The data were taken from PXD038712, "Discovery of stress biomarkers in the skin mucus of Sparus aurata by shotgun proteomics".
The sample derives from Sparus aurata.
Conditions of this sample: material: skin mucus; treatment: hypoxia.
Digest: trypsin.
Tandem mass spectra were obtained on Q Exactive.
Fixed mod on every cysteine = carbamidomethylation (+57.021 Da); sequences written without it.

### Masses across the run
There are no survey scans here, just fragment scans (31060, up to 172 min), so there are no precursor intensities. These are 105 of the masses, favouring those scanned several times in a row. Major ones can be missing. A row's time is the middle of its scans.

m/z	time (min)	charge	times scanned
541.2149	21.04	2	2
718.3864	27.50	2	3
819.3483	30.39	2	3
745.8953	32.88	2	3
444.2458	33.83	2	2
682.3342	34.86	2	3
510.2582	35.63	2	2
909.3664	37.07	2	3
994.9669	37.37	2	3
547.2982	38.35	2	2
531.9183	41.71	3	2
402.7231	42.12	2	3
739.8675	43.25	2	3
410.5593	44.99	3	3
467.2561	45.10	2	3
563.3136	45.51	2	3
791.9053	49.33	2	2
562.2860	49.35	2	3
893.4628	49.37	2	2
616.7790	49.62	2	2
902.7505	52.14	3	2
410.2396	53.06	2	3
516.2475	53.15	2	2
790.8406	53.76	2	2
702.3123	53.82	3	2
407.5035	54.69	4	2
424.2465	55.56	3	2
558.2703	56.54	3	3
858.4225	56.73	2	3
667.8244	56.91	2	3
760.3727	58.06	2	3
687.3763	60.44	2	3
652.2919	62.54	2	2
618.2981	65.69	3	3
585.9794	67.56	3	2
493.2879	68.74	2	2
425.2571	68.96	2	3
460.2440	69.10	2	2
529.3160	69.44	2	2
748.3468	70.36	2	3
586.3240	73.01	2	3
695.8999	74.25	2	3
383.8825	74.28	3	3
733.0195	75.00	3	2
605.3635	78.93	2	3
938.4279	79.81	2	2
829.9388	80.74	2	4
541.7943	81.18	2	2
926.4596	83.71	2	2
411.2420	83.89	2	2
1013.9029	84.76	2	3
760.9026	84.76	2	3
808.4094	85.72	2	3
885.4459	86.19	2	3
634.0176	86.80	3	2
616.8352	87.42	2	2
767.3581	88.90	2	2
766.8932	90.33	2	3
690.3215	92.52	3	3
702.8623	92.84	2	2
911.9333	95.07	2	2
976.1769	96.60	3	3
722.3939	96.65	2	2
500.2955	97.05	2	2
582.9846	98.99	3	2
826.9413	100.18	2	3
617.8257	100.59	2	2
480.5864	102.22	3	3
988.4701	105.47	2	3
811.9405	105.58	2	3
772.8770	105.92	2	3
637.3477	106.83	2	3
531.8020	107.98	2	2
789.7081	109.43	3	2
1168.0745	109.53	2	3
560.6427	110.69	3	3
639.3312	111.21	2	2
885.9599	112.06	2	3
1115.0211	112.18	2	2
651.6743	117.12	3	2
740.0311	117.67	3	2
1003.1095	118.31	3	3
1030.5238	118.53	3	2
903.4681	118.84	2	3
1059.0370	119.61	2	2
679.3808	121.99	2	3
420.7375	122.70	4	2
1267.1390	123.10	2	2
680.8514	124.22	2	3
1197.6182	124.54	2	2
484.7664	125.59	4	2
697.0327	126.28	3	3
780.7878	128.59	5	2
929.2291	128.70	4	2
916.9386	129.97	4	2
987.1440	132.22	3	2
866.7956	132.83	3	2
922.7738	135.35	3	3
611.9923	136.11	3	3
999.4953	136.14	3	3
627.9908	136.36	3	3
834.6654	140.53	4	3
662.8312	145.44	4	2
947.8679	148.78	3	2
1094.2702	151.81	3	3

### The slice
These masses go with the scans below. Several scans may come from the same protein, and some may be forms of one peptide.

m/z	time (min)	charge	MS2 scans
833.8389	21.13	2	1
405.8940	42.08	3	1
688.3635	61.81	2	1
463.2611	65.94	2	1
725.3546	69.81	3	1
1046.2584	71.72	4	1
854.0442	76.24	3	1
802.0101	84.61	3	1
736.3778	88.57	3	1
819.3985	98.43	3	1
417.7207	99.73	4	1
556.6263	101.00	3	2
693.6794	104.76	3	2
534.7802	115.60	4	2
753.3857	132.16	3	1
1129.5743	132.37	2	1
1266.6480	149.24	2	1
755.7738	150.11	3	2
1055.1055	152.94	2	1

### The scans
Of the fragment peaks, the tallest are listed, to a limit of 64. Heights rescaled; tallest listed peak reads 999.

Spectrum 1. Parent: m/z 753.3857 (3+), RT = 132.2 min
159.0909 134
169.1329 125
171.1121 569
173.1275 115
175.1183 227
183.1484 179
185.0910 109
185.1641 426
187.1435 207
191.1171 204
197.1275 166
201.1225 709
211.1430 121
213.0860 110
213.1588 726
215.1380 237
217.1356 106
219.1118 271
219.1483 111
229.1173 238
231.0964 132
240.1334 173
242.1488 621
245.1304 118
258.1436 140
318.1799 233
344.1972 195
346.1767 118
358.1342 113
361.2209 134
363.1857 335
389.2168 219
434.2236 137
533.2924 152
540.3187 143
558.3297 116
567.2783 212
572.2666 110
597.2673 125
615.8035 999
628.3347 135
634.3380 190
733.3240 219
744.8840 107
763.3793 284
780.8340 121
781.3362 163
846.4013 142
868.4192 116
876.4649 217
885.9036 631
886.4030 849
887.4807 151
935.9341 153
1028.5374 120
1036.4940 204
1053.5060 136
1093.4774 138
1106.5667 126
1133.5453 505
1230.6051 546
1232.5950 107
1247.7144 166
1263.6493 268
What each peak is:
y11(2+) 615.8035
b2 213.1588
y11 1230.6051
y10 1133.5453
a2 185.1641
y3 363.1857
y7 763.3793
y8 876.4649
y10(2+) 567.2783
y9 1036.4940
b3 344.1972
y6 634.3380
y5 533.2924
b5-H2O 540.3187
y5-H2O(2+) 258.1436
PPCLE internal 597.2673
b9 1028.5374
MLT internal 346.1767
b5 558.3297
QND internal 358.1342
Peptide call: VLMLTLQNDPPCLETGITDK
Match probability: 99%
From: non-specific serine/threonine protein kinase (oxsr1, A0A671YA20)

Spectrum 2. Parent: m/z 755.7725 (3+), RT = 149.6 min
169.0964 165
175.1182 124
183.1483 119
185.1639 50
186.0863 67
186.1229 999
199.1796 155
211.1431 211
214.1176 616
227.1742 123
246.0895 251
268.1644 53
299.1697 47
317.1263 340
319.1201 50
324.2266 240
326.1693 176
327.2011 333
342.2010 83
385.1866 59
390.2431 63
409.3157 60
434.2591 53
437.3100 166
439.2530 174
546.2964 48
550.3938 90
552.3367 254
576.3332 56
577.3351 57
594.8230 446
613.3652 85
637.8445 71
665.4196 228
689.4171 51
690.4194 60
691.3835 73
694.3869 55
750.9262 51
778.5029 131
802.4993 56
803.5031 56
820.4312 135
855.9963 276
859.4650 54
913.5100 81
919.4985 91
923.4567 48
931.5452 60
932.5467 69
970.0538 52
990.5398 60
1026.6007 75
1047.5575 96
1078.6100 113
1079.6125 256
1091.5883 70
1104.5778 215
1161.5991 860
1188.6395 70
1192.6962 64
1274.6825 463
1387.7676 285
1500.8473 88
What each peak is:
a2 186.1229
y12 1161.5991
b2 214.1176
y13 1274.6825
b3 327.2011
y14 1387.7676
y17(2+) 855.9963
PLL internal 324.2266
y11 1104.5778
PL internal 211.1431
LDP internal 326.1693
LLDP internal 439.2530
PLLL internal 437.3100
LL-CO internal 199.1796
y7 820.4312
y1 175.1182
LL internal 227.1742
PL-CO internal 183.1483
y10 1047.5575
y8 919.4985
PLLLL internal 550.3938
y15 1500.8473
LLD internal 342.2010
y18(2+) 913.5100
y20(2+) 1026.6007
y6 691.3835
y13(2+) 637.8445
GGA internal 186.0863
y3 390.2431
y9 990.5398
y14(2+) 694.3869
y19(2+) 970.0538
y15(2+) 750.9262
Peptide call: NVLLDPLLLLGGGAVEMAVSKR
Match probability: 99%
From: T-complex protein 1 subunit gamma (CCT3, A0A671URF2)

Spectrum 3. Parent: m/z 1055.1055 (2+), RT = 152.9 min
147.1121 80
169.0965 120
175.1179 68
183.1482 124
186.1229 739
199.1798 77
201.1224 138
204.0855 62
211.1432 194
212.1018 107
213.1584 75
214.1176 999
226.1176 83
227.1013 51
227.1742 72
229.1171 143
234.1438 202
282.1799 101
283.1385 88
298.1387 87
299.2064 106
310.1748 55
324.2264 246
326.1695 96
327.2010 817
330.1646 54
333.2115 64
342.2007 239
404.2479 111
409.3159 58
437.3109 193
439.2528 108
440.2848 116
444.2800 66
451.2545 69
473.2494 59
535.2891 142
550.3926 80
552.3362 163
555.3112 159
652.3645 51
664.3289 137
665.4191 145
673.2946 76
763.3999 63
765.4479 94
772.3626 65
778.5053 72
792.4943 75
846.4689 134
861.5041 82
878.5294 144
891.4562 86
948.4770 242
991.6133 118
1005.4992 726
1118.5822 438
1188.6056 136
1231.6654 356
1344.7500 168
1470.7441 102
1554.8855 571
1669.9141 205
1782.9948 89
Relative to scan 2, this peptide measures about 156.10 Da lighter. Shared peaks include scan 2's b2 and b3. Moved by the same mass: scan 2's y3 to 234.1438 (y2 here), y6 to 535.2891 (y5 here), y7 to 664.3289 (y6 here), y8 to 763.3999 (y7 here), y10 to 891.4562 (y9 here).
What each peak is:
b2 214.1176
b3 327.2010
a2 186.1229
y11 1005.4992
y16 1554.8855
y12 1118.5822
y13 1231.6654
PLL internal 324.2264
y10 948.4770
LLD internal 342.2007
y17 1669.9141
y2 234.1438
PL internal 211.1432
PLLL internal 437.3109
y14 1344.7500
b5 555.3112
b8 878.5294
LD internal 229.1171
y5 535.2891
LD-CO internal 201.1224
y6 664.3289
PL-CO internal 183.1482
b9 991.6133
b4 440.2848
y4 404.2479
LLDP internal 439.2528
a3 299.2064
LDP internal 326.1695
b7 765.4479
y18 1782.9948
y9 891.4562
b8-NH3 861.5041
y1 147.1121
PLLLL internal 550.3926
LL-CO internal 199.1798
VL internal 213.1584
LL internal 227.1742
y3 333.2115
y7 763.3999
b3-NH3 310.1748
b6 652.3645
Peptide call: NVLLDPLLLLGGGAVEMAVSK
Match probability: 99%
From: T-complex protein 1 subunit gamma (CCT3, A0A671URF2)

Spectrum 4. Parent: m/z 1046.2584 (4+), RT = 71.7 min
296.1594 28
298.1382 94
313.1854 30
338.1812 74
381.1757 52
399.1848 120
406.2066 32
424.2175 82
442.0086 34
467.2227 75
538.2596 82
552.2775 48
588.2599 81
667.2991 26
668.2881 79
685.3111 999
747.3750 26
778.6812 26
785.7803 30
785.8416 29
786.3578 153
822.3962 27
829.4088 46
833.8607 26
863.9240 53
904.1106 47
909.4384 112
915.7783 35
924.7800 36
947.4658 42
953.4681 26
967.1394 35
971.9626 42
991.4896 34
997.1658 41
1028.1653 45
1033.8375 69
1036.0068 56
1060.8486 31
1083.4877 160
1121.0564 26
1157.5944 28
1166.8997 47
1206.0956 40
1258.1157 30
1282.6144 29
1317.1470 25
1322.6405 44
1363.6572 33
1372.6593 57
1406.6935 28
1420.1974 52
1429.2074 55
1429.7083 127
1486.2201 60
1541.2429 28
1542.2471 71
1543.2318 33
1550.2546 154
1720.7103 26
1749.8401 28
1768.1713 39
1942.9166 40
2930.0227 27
What each peak is:
y6 685.3111
y10 1083.4877
b30(2+) 1550.2546
y7 786.3578
b28(2+) 13C 1429.7083
PAET internal 399.1848
EAP internal 298.1382
PPTQ internal 424.2175
b5 538.2596
y5 588.2599
y6-NH3 668.2881
b4 467.2227
b3 338.1812
b30(3+) 1033.8375
b29(2+) 1486.2201
b27(2+) 1372.6593
b20(2+) 1036.0068
b28(2+) 1429.2074
b17(2+) 863.9240
b28-H2O(2+) 1420.1974
PPTQQ internal 552.2775
b19(2+) 971.9626
b24(2+) 1206.0956
b19 1942.9166
b27-H2O(2+) 1363.6572
b12-NH3 1282.6144
TPP internal 296.1594
b30-H2O(2+) 1541.2429
y6-H2O 667.2991
Peptide call: SIHEAPRPPEQGPTSAATDKPATATMTINQPAETPPTQQD
Match probability: 90%
From: Taxilin gamma (txlng, A0A671UKP5)

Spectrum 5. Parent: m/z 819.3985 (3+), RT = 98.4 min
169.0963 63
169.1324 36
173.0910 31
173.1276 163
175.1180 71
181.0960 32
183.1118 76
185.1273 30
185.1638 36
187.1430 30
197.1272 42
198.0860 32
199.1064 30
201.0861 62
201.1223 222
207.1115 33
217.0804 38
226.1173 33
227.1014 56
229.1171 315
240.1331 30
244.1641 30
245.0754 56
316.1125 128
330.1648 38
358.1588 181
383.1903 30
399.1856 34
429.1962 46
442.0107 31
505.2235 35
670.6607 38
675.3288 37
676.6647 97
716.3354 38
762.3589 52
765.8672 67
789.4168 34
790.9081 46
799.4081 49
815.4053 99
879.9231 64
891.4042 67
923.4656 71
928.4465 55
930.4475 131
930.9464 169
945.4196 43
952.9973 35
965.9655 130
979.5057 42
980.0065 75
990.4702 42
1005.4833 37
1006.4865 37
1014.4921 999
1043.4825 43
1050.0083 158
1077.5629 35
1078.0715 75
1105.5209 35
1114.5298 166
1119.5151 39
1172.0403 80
What each peak is:
y17(2+) 1014.4921
b2 229.1171
a2 201.1223
b3 358.1588
y15(2+) 13C 930.9464
y19(2+) 1114.5298
y18(2+) 1050.0083
y15(2+) 930.4475
y16(2+) 965.9655
DEA internal 316.1125
y13(2+) 815.4053
y20(2+) 1172.0403
y1 175.1180
y12(2+) 765.8672
y14(2+) 879.9231
AP internal 169.0963
EA internal 201.0861
DE internal 245.0754
y7 928.4465
y6 799.4081
b4 429.1962
y8 1043.4825
DE-CO internal 217.0804
a3 330.1648
y11(2+) 716.3354
y17-H2O(2+) 1005.4833
y19-H2O(2+) 1105.5209
PATE internal 399.1856
AT internal 173.0910
APA internal 240.1331
Peptide call: LDEAPATEVVMTRDEGLQYYR
Match probability: 99%
From: Pyruvate dehydrogenase E1 component subunit alpha (pdha1a, A0A671TQF2)

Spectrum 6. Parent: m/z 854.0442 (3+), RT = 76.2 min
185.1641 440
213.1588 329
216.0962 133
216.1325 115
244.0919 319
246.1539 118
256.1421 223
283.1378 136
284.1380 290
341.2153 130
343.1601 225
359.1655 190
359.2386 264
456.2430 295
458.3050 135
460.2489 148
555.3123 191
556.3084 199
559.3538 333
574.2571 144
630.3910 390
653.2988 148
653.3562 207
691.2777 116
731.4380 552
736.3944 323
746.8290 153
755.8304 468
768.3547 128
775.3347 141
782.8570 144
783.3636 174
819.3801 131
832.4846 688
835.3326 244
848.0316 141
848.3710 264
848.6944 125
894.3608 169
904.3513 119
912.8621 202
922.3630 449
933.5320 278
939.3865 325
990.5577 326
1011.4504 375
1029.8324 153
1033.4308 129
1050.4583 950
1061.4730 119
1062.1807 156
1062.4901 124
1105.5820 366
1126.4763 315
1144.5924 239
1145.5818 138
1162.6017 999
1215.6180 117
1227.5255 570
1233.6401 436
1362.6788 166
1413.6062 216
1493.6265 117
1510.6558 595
What each peak is:
b10 1050.4583
y12 1510.6558
y10 1227.5255
y12(2+) 755.8304
b9 922.3630
y8 1011.4504
y6 736.3944
y9 1126.4763
p-NH3(3+) 848.3710
b8 835.3326
y11 1413.6062
b16(2+) 912.8621
y5-NH3 556.3084
b3 359.1655
y12-H2O(2+) 746.8290
y4 460.2489
b11(2+) 574.2571
p-H2O(3+) 848.0316
b14(2+) 775.3347
AGS internal 216.0962
b10-NH3 1033.4308
b9-H2O 904.3513
y12-NH3 1493.6265
b6 691.2777
Peptide call: RSDCTAGSSKPWTDCDYLAVDR
Match probability: 99%
From: Cystatin kininogen-type domain-containing protein (kng1, A0A671TP38)

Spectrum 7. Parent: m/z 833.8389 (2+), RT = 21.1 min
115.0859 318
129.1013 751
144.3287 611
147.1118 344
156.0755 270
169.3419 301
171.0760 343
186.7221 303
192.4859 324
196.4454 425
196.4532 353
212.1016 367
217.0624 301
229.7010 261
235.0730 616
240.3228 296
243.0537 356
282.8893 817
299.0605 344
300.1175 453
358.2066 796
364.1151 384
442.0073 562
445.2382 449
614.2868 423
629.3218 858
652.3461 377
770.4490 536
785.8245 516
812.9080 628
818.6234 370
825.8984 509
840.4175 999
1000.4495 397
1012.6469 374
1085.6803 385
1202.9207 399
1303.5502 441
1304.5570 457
What each peak is:
y8 840.4175
y6 629.3218
y3 358.2066
y1-H2O 129.1013
b2 235.0730
y12 13C 1304.5570
b3-CH4SO 300.1175
y4 445.2382
y12 1303.5502
y9 1000.4495
b3 364.1151
y1 147.1118
b2-CH4SO 171.0760
b2-H2O 217.0624
Peptide call: M[+15.9949]SESTDCPNPSSPNK
Match probability: 99%
From: non-specific serine/threonine protein kinase (STK10, A0A671X4Z8)

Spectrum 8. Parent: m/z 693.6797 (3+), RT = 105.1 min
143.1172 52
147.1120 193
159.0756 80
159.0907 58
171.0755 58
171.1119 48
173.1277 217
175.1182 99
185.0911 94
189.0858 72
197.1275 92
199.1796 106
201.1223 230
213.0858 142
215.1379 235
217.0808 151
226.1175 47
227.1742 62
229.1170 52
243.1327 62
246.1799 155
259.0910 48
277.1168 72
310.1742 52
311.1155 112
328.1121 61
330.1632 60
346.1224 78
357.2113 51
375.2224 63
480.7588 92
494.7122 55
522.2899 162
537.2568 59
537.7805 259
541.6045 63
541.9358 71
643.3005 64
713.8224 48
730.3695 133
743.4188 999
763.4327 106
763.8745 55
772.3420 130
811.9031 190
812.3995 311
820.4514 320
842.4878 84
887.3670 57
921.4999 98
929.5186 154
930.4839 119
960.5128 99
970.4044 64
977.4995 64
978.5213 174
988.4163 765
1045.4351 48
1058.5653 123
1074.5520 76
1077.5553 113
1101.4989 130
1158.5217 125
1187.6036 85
What each peak is:
b8 988.4163
y8 820.4514
y1 147.1120
y10 978.5213
y4 522.2899
y2 246.1799
b2 217.0808
b9 1101.4989
b10 1158.5217
y7 763.4327
y10-H2O 960.5128
y9 921.4999
y10-H2O(2+) 480.7588
b3 346.1224
a2 189.0858
b8-H2O 970.4044
y3 375.2224
b3-H2O 328.1121
b8(2+) 494.7122
y3-H2O 357.2113
b14-H2O(2+) 713.8224
Peptide call: TDELREEDIGTGAGLFEVK
Match probability: 99%
From: T-complex protein 1 subunit gamma (CCT3, A0A671URF2)

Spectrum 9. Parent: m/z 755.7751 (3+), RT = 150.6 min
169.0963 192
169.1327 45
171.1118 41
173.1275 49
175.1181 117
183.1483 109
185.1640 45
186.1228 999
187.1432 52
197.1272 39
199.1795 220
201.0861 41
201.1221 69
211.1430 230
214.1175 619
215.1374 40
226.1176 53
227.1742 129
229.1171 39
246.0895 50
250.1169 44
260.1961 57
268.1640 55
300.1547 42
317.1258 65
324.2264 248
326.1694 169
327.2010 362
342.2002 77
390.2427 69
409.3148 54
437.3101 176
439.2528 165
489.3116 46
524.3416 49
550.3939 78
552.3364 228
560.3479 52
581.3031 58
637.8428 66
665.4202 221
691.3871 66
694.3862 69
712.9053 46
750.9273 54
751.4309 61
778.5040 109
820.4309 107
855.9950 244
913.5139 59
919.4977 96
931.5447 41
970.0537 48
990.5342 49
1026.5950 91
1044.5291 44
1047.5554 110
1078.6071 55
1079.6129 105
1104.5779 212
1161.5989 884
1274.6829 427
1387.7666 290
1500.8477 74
Same precursor as scan 2. The peaks in common include scan 2's y14, y14(2+), y15, y15(2+), y17(2+), y18(2+), y19(2+) and y20(2+).
What each peak is:
a2 186.1228
y12 1161.5989
b2 214.1175
y13 1274.6829
b3 327.2010
y14 1387.7666
PLL internal 324.2264
y17(2+) 855.9950
PL internal 211.1430
LL-CO internal 199.1795
y11 1104.5779
PLLL internal 437.3101
LDP internal 326.1694
LLDP internal 439.2528
LL internal 227.1742
y1 175.1181
y10 1047.5554
PL-CO internal 183.1483
y7 820.4309
y8 919.4977
y20(2+) 1026.5950
PLLLL internal 550.3939
LLD internal 342.2002
y15 1500.8477
LD-CO internal 201.1221
y3 390.2427
y14(2+) 694.3862
y6 691.3871
y13(2+) 637.8428
y15(2+) 13C 751.4309
y18(2+) 913.5139
y12(2+) 581.3031
y15(2+) 750.9273
y5 560.3479
y9 990.5342
y19(2+) 970.0537
y4 489.3116
AVE internal 300.1547
LG internal 171.1118
LD internal 229.1171
Peptide call: NVLLDPLLLLGGGAVEMAVSKR
Match probability: 99%
From: T-complex protein 1 subunit gamma (CCT3, A0A671URF2)

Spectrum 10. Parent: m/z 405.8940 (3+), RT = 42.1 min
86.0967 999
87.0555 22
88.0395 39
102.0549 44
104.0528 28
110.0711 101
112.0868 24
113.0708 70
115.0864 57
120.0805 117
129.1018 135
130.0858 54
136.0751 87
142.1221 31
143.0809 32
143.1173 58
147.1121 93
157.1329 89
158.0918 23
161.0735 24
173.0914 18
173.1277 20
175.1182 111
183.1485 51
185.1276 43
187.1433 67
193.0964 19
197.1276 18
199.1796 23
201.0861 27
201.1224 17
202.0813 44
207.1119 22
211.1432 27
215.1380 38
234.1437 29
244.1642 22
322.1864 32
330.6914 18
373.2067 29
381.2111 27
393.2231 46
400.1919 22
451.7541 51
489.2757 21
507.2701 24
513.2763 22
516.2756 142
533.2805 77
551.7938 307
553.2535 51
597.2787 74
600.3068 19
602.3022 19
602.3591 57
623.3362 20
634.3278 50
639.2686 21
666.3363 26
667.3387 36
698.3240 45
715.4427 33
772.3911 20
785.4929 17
What each peak is:
immonium L/I 86.0967
y9(2+) 551.7938
y8(2+) 516.2756
y1 175.1182
a2 157.1329
y7(2+) 451.7541
immonium E 102.0549
b2 185.1276
AE internal 201.0861
immonium R-NH3 112.0868
y8-H2O(2+) 507.2701
y1-NH3 158.0918
IS-CO internal 173.1277
y6-NH3 772.3911
AE-CO internal 173.0914
y5(2+) 330.6914
IS internal 201.1224
Peptide call: IAEIEREISR
Match probability: 99%
From: Developmentally-regulated GTP-binding protein 2 (DRG2, A0A671X2H4)

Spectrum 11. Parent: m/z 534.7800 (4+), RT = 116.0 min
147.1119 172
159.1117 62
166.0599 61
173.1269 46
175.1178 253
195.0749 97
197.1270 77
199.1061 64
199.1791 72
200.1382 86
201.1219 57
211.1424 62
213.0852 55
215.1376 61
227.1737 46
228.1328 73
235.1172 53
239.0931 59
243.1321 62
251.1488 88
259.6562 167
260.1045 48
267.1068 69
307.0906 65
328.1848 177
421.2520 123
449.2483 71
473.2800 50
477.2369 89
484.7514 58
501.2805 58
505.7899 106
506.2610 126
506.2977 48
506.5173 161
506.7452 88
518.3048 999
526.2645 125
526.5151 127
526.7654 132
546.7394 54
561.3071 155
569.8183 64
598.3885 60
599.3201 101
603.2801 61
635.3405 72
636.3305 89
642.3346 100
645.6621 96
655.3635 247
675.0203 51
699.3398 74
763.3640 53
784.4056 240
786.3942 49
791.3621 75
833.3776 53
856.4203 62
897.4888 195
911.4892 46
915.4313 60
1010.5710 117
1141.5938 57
What each peak is:
y4 518.3048
y1 175.1178
y5 655.3635
y6 784.4056
y7 897.4888
y5(2+) 328.1848
y4(2+) 259.6562
y9-NH3(2+) 561.3071
y3 421.2520
y8 1010.5710
y8(2+) 505.7899
y15(3+) 599.3201
y16(3+) 642.3346
b2-NH3 195.0749
y10(2+) 635.3405
LL-CO internal 199.1791
y7(2+) 449.2483
EH internal 267.1068
PT internal 199.1061
y9(2+) 569.8183
LE internal 243.1321
LE-CO internal 215.1376
y4-NH3 501.2805
HP internal 235.1172
MQ internal 260.1045
LL internal 227.1737
Peptide call: NPETRPTAMQLLEHPFVR
Match probability: 99%
From: non-specific serine/threonine protein kinase (STK10, A0A671X4Z8)

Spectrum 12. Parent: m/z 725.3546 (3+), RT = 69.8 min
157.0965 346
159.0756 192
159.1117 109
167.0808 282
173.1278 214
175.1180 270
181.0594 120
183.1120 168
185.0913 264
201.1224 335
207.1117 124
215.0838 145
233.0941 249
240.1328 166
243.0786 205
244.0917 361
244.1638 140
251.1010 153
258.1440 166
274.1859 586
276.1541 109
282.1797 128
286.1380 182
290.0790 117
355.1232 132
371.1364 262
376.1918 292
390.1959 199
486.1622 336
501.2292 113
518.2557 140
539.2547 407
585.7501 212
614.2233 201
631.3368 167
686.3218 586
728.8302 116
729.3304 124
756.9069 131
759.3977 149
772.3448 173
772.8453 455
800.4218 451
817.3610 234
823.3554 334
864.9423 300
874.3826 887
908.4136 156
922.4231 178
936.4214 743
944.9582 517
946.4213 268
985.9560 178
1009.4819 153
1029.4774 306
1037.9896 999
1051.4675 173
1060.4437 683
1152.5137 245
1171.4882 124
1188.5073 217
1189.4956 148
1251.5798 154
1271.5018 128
What each peak is:
y17(2+) 1037.9896
y15(2+) 944.9582
y13(2+) 800.4218
b2 157.0965
y17-NH3(2+) 1029.4774
y14(2+) 864.9423
y3 390.1959
b3 286.1380
y5 631.3368
a3 258.1440
y16(2+) 1009.4819
y6 759.3977
y4 518.2557
y12(2+) 756.9069
y4-NH3 501.2292
y2 276.1541
Peptide call: VGECESNIRELQQLQNEK
Match probability: 99%
From: non-specific serine/threonine protein kinase (STK10, A0A671X4Z8)

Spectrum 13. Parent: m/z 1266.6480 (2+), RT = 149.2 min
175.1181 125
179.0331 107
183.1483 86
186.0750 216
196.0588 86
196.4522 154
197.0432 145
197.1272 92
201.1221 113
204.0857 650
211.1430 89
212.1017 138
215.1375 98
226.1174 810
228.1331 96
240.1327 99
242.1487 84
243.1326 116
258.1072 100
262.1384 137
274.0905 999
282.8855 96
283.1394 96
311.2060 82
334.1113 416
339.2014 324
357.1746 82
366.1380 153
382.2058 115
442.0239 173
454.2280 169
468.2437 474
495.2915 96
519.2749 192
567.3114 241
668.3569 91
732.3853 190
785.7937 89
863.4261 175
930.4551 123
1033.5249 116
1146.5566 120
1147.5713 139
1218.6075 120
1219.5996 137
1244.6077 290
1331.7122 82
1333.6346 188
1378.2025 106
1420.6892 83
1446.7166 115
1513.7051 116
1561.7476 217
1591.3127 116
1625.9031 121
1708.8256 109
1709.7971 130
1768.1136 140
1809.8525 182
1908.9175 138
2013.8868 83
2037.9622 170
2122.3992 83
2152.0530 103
What each peak is:
PQIE internal 468.2437
PQI internal 339.2014
PQIEV internal 567.3114
y15 1561.7476
y5 519.2749
y7 732.3853
y13 1333.6346
y17 1809.8525
y8 863.4261
y19 2037.9622
y11 1147.5713
y18 1908.9175
y2 262.1384
y12 1218.6075
y10 1033.5249
y14 1446.7166
b4 382.2058
y16 1708.8256
b5 495.2915
PQIEVT internal 668.3569
Peptide call: GVPQIEVTFDIDANGIMNVSAVDK
Match probability: 90%
From: Heat shock protein 8 (HSPA8, A0A671U983)

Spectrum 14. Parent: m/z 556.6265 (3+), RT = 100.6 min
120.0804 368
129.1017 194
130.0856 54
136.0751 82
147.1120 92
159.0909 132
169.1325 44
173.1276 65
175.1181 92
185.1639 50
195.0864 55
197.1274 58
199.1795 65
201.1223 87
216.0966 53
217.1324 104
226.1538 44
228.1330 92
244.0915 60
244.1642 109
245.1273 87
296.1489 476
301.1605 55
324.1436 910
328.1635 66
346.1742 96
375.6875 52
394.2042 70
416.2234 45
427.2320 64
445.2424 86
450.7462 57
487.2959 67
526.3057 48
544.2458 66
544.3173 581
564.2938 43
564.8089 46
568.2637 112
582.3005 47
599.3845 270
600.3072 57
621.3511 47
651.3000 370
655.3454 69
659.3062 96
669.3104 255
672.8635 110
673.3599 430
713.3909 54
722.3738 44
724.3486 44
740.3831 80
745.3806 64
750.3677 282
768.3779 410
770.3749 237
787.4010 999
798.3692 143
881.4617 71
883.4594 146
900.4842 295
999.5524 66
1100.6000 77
What each peak is:
y7 787.4010
b2 324.1436
y5 544.3173
a2 296.1489
y6 673.3599
b6 768.3779
b5-H2O 651.3000
immonium F 120.0804
y8 900.4842
b6-H2O 750.3677
b5 669.3104
y7-NH3 770.3749
y1-H2O 129.1017
y8-NH3 883.4594
immonium W 159.0909
b4 568.2637
y12(2+) 672.8635
y2 244.1642
PF-CO internal 217.1324
PFT internal 346.1742
y1 147.1120
IN internal 228.1330
PF internal 245.1273
TV internal 201.1223
PFTV internal 445.2424
a6 740.3831
y10 1100.6000
b7 881.4617
y7(2+) 394.2042
y6-H2O 655.3454
y4 487.2959
PFT-H2O internal 328.1635
y9 999.5524
TV-CO internal 173.1276
NE internal 244.0915
y8(2+) 450.7462
GSR internal 301.1605
y1-NH3 130.0856
NE-CO internal 216.0966
b6-H2O(2+) 375.6875
y5-H2O 526.3057
y2-H2O 226.1538
Peptide call: HWPFTVINEGSRPK
Match probability: 99%
From: a variant or close relative of Heat shock protein 8 (HSPA8, A0A671U983)

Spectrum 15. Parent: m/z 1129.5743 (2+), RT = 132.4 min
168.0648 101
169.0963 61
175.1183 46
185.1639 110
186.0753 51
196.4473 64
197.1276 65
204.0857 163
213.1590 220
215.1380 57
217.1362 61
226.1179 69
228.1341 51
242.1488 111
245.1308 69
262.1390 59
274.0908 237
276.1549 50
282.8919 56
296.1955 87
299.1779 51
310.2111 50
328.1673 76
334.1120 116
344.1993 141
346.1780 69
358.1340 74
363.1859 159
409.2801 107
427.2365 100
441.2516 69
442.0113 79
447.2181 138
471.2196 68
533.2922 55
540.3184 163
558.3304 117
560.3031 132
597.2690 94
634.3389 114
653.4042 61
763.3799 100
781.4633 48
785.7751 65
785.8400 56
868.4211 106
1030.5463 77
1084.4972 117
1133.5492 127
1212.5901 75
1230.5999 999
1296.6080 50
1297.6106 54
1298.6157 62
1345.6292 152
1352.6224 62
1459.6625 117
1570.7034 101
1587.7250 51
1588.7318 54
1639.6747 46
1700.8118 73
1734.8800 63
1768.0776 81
Same neutral mass as scan 1, at another charge and at about the same time. Recurring here: scan 1's b3, b5, y3, y5, y6, y7, y10 and y11.
What each peak is:
y11 1230.5999
b2 213.1590
b5-H2O 540.3184
y3 363.1859
y12 1345.6292
b3 344.1993
y10 1133.5492
b5 558.3304
y13 1459.6625
y6 634.3389
LQ internal 242.1488
a2 185.1639
y14-NH3 1570.7034
y7 763.3799
PPCLE internal 597.2690
MLT-H2O internal 328.1673
y11-H2O 1212.5901
QND internal 358.1340
y15 1700.8118
LM internal 245.1308
MLT internal 346.1780
LQND internal 471.2196
LT-H2O internal 197.1276
LM-CO internal 217.1362
b6-H2O 653.4042
y2 262.1390
LT internal 215.1380
y5 533.2922
y14 13C 1588.7318
y14 1587.7250
b7-H2O 781.4633
Peptide call: VLMLTLQNDPPCLETGITDK
Match probability: 99%
From: non-specific serine/threonine protein kinase (oxsr1, A0A671YA20)

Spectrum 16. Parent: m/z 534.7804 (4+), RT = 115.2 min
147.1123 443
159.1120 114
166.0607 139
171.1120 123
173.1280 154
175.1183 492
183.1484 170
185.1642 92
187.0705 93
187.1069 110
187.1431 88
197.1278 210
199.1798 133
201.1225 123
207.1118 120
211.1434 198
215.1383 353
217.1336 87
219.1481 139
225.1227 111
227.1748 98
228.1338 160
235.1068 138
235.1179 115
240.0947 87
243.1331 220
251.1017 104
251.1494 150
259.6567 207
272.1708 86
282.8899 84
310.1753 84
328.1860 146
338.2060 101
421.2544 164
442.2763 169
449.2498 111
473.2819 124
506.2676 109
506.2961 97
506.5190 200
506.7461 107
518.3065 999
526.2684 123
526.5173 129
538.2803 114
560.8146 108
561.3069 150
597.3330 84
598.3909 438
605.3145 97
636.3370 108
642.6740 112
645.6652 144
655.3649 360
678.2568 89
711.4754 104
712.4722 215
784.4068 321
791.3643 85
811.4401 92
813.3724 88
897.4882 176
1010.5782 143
The same precursor as scan 11. Shared peaks include scan 11's y4, y4(2+), y5, y5(2+), y6, y7, y7(2+) and y8.
What each peak is:
y4 518.3065
y1 175.1183
y5 655.3649
y6 784.4068
y4(2+) 259.6567
y17(4+) 13C 506.5190
y7 897.4882
y3 421.2544
y9-NH3(2+) 561.3069
y5(2+) 328.1860
y8 1010.5782
y7(2+) 449.2498
y17(4+) 506.2676
y9-H2O(2+) 560.8146
Peptide call: NPETRPTAMQLLEHPFVR
Match probability: 90%
From: non-specific serine/threonine protein kinase (STK10, A0A671X4Z8)

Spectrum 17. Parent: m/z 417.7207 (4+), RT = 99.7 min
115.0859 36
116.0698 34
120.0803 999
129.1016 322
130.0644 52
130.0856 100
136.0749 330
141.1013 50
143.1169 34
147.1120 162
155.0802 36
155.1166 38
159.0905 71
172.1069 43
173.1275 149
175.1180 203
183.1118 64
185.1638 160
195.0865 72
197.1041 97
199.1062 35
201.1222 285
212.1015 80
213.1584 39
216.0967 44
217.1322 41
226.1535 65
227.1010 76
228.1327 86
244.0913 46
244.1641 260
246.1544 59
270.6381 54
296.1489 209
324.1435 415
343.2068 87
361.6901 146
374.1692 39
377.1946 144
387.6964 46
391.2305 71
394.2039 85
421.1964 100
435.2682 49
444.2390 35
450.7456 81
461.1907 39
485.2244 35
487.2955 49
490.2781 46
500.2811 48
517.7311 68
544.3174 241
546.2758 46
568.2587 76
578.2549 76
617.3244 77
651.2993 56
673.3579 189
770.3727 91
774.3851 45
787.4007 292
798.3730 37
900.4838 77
Same neutral mass as scan 14, in a different charge state. The peaks in common include that scan's y2, y4, y5, y6, y7, y7(2+), y8 and y8(2+).
What each peak is:
immonium F 120.0803
b2 324.1435
y1-H2O 129.1016
y7 787.4007
TV internal 201.1222
y2 244.1641
y5 544.3174
a2 296.1489
y6 673.3579
y1 147.1120
VI-CO internal 185.1638
TV-CO internal 173.1275
y1-NH3 130.0856
b3 421.1964
y7-NH3 770.3727
IN internal 228.1327
y7(2+) 394.2039
y8(2+) 450.7456
y8 900.4838
b4 568.2587
immonium W 159.0905
y2-H2O 226.1535
TV-H2O internal 183.1118
b5-H2O 651.2993
y4 487.2955
y9(2+) 500.2811
NE internal 244.0913
NE-CO internal 216.0967
VI internal 213.1584
Peptide call: HWPFTVINEGSRPK
Match probability: 99%
From: a variant or close relative of Heat shock protein 8 (HSPA8, A0A671U983)

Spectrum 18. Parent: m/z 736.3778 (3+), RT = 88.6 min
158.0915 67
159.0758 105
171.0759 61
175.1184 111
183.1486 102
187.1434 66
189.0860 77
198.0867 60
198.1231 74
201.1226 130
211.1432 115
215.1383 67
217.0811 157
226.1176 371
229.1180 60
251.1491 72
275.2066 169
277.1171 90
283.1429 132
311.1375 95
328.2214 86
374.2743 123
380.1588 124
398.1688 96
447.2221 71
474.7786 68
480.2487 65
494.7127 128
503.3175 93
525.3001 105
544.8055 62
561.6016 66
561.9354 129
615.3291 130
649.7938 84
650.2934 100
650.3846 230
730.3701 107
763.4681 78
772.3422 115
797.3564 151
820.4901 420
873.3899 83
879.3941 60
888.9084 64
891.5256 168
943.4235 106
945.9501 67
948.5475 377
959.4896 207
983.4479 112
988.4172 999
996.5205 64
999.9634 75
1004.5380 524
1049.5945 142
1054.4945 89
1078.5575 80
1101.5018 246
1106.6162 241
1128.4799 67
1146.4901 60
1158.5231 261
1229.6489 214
Against scan 8, the neutral mass is about 128.09 Da heavier. Shared peaks include scan 8's b2, b8, b8(2+), b9 and b10. Moved by the same mass: scan 8's y1 to 275.2066 (y2 here), y2 to 374.2743 (y3 here), y3 to 503.3175 (y4 here), y4 to 650.3846 (y5 here), y7 to 891.5256 (y8 here).
What each peak is:
b8 988.4172
y7 820.4901
y9 948.5475
b10 1158.5231
b9 1101.5018
y11 1106.6162
y5 650.3846
y2 275.2066
y8 891.5256
b2 217.0811
y10 1049.5945
DI-CO internal 201.1226
b8(2+) 494.7127
y3 374.2743
p-H2O(3+) 730.3701
y10(2+) 525.3001
GT internal 159.0758
b12-H2O(2+) 13C 650.2934
y4 503.3175
FE internal 277.1171
b12-H2O(2+) 649.7938
b7 873.3899
y6 763.4681
a2 189.0860
GLFE internal 447.2221
y9(2+) 474.7786
y11-H2O(2+) 544.8055
DI internal 229.1180
Peptide call: TDELREEDIGTGAGLFEVKK
Match probability: 99%
From: T-complex protein 1 subunit gamma (CCT3, A0A671URF2)

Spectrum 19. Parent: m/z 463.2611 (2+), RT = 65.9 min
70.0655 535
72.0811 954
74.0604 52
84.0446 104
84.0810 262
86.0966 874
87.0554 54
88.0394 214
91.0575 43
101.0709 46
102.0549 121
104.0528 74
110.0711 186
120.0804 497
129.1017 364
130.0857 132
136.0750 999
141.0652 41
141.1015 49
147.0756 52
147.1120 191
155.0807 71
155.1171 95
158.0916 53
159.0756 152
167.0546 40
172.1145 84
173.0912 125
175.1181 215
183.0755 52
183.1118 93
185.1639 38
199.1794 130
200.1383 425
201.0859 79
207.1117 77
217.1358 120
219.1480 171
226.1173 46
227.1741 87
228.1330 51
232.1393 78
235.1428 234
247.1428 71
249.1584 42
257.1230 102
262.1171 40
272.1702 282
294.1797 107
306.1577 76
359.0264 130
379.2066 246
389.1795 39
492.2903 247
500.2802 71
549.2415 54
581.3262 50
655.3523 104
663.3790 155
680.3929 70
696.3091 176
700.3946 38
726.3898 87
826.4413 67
What each peak is:
immonium Y 136.0750
immonium V 72.0811
immonium L/I 86.0966
immonium F 120.0804
y1-H2O 129.1017
immonium K-NH3 84.0810
a2 235.1428
y1 147.1120
y6 663.3790
y1-NH3 130.0857
y2 294.1797
immonium Q-NH3 84.0446
GQA internal 257.1230
y7 826.4413
immonium Q 101.0709
Peptide call: VYGQALFK
Match probability: 95%
From: Superoxide dismutase [Cu-Zn] (SOD3, A0A671WDQ2)
Probably mixed in: EAAYLFGR/2 at m/z 463.74, with y1 175.1181, b2 201.0859, y2 232.1393, y3 379.2066, y4 492.2903, y5 655.3523, y6 726.3898

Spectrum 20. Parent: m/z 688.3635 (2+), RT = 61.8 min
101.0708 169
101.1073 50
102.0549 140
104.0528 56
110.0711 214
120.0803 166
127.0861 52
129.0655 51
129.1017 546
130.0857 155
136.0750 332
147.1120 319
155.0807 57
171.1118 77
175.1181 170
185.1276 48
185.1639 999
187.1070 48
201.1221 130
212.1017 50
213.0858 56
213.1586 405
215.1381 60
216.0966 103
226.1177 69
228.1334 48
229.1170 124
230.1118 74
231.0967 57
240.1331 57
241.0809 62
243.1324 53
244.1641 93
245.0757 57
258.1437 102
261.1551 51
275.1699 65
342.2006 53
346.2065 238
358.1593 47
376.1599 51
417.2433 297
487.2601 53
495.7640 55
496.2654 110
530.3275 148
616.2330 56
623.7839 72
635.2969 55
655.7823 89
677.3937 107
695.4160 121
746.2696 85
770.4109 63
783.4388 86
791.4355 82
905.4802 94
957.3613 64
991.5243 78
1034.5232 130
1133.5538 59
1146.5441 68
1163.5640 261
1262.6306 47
What each peak is:
a2 185.1639
y1-H2O 129.1017
b2 213.1586
y1 147.1120
y4 417.2433
y10 1163.5640
y3 346.2065
immonium Q 101.0708
immonium F 120.0803
y1-NH3 130.0857
y5 530.3275
immonium E 102.0549
VE-CO internal 201.1221
y9 1034.5232
VE internal 229.1170
y6 677.3937
y2-NH3 258.1437
y8 905.4802
y7 791.4355
y10-NH3 1146.5441
y2 275.1699
b3 342.2006
NNF internal 376.1599
immonium K 101.1073
LA internal 185.1276
y11 1262.6306
VEE internal 358.1593
Peptide call: IVEENNFLAAQK
Match probability: 99%
From: non-specific serine/threonine protein kinase (STK10, A0A671X4Z8)

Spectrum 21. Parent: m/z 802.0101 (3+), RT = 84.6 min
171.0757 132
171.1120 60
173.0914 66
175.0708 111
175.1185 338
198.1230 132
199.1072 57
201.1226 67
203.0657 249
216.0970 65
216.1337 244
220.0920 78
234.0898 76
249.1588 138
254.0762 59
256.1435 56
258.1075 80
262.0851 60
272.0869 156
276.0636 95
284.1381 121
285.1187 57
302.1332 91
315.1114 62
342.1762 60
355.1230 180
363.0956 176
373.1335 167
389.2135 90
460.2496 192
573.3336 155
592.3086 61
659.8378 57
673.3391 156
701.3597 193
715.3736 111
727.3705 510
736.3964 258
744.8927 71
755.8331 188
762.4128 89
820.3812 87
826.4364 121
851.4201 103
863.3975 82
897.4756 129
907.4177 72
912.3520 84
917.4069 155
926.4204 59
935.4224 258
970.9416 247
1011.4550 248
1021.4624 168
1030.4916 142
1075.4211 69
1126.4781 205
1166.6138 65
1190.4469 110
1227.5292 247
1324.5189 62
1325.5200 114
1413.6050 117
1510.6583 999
Against scan 6, the neutral mass is about 156.10 Da lighter. The peaks in common include scan 6's y4, y6, y8, y9, y10, y11, y12 and y12(2+). Moved by the same mass: scan 6's b3 to 203.0657 (b2 here).
What each peak is:
y12 1510.6583
y1 175.1185
y16(2+) 935.4224
y6 736.3964
b2 203.0657
y8 1011.4550
y17(2+) 970.9416
y10 1227.5292
SK internal 216.1337
y9 1126.4781
y4 460.2496
y12(2+) 755.8331
b3 363.0956
y18(2+) 1021.4624
y5 573.3336
SK-H2O internal 198.1230
PW internal 284.1381
y11 1413.6050
a2 175.0708
y7 851.4201
DC internal 276.0636
y3 389.2135
y14(2+) 863.3975
CT-CO internal 234.0898
TA internal 173.0914
AGS internal 216.0970
AV internal 171.1120
CT internal 262.0851
y16-H2O(2+) 926.4204
PW-CO internal 256.1435
Peptide call: SDCTAGSSKPWTDCDYLAVDR
Match probability: 99%
From: Cystatin kininogen-type domain-containing protein (kng1, A0A671TP38)

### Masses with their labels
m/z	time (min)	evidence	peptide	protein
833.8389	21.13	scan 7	M[+15.9949]SESTDCPNPSSPNK	STK10
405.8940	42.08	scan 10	IAEIEREISR	DRG2
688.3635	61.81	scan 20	IVEENNFLAAQK	STK10
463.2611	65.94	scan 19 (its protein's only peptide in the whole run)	VYGQALFK	SOD3 (rests on one peptide)
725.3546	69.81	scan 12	VGECESNIRELQQLQNEK	STK10
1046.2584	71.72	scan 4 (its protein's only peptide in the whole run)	SIHEAPRPPEQGPTSAATDKPATATMTINQPAETPPTQQD	txlng (rests on one peptide)
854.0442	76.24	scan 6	RSDCTAGSSKPWTDCDYLAVDR	kng1
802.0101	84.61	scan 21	SDCTAGSSKPWTDCDYLAVDR	kng1
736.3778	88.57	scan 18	TDELREEDIGTGAGLFEVKK	CCT3
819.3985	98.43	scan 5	LDEAPATEVVMTRDEGLQYYR	pdha1a
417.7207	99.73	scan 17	HWPFTVINEGSRPK	a variant or close relative of HSPA8
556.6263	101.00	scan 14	HWPFTVINEGSRPK	a variant or close relative of HSPA8
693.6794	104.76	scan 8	TDELREEDIGTGAGLFEVK	CCT3
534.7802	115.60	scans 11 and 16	NPETRPTAMQLLEHPFVR	STK10
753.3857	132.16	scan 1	VLMLTLQNDPPCLETGITDK	oxsr1
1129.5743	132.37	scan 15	VLMLTLQNDPPCLETGITDK	oxsr1
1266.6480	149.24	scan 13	GVPQIEVTFDIDANGIMNVSAVDK	HSPA8
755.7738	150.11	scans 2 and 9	NVLLDPLLLLGGGAVEMAVSKR	CCT3
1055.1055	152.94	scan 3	NVLLDPLLLLGGGAVEMAVSK	CCT3

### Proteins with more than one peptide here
- Scans 2, 3, 8, 9 and 18: 4 peptides of T-complex protein 1 subunit gamma (CCT3, A0A671URF2). These scans cover residues 334-353 and 399-420 of its 540 residues.
- Scans 6 and 21: 2 peptides of Cystatin kininogen-type domain-containing protein (kng1, A0A671TP38). These scans cover residues 88-109 of its 380 residues.
- Scans 7, 11, 12, 16 and 20: 4 peptides of non-specific serine/threonine protein kinase (STK10, A0A671X4Z8). These scans cover residues 279-296, 763-774, 941-958 and 1012-1026 of its 1039 residues.
- Scans 13, 14 and 17: 2 peptides of Heat shock protein 8 (HSPA8, A0A671U983) or of its close relatives.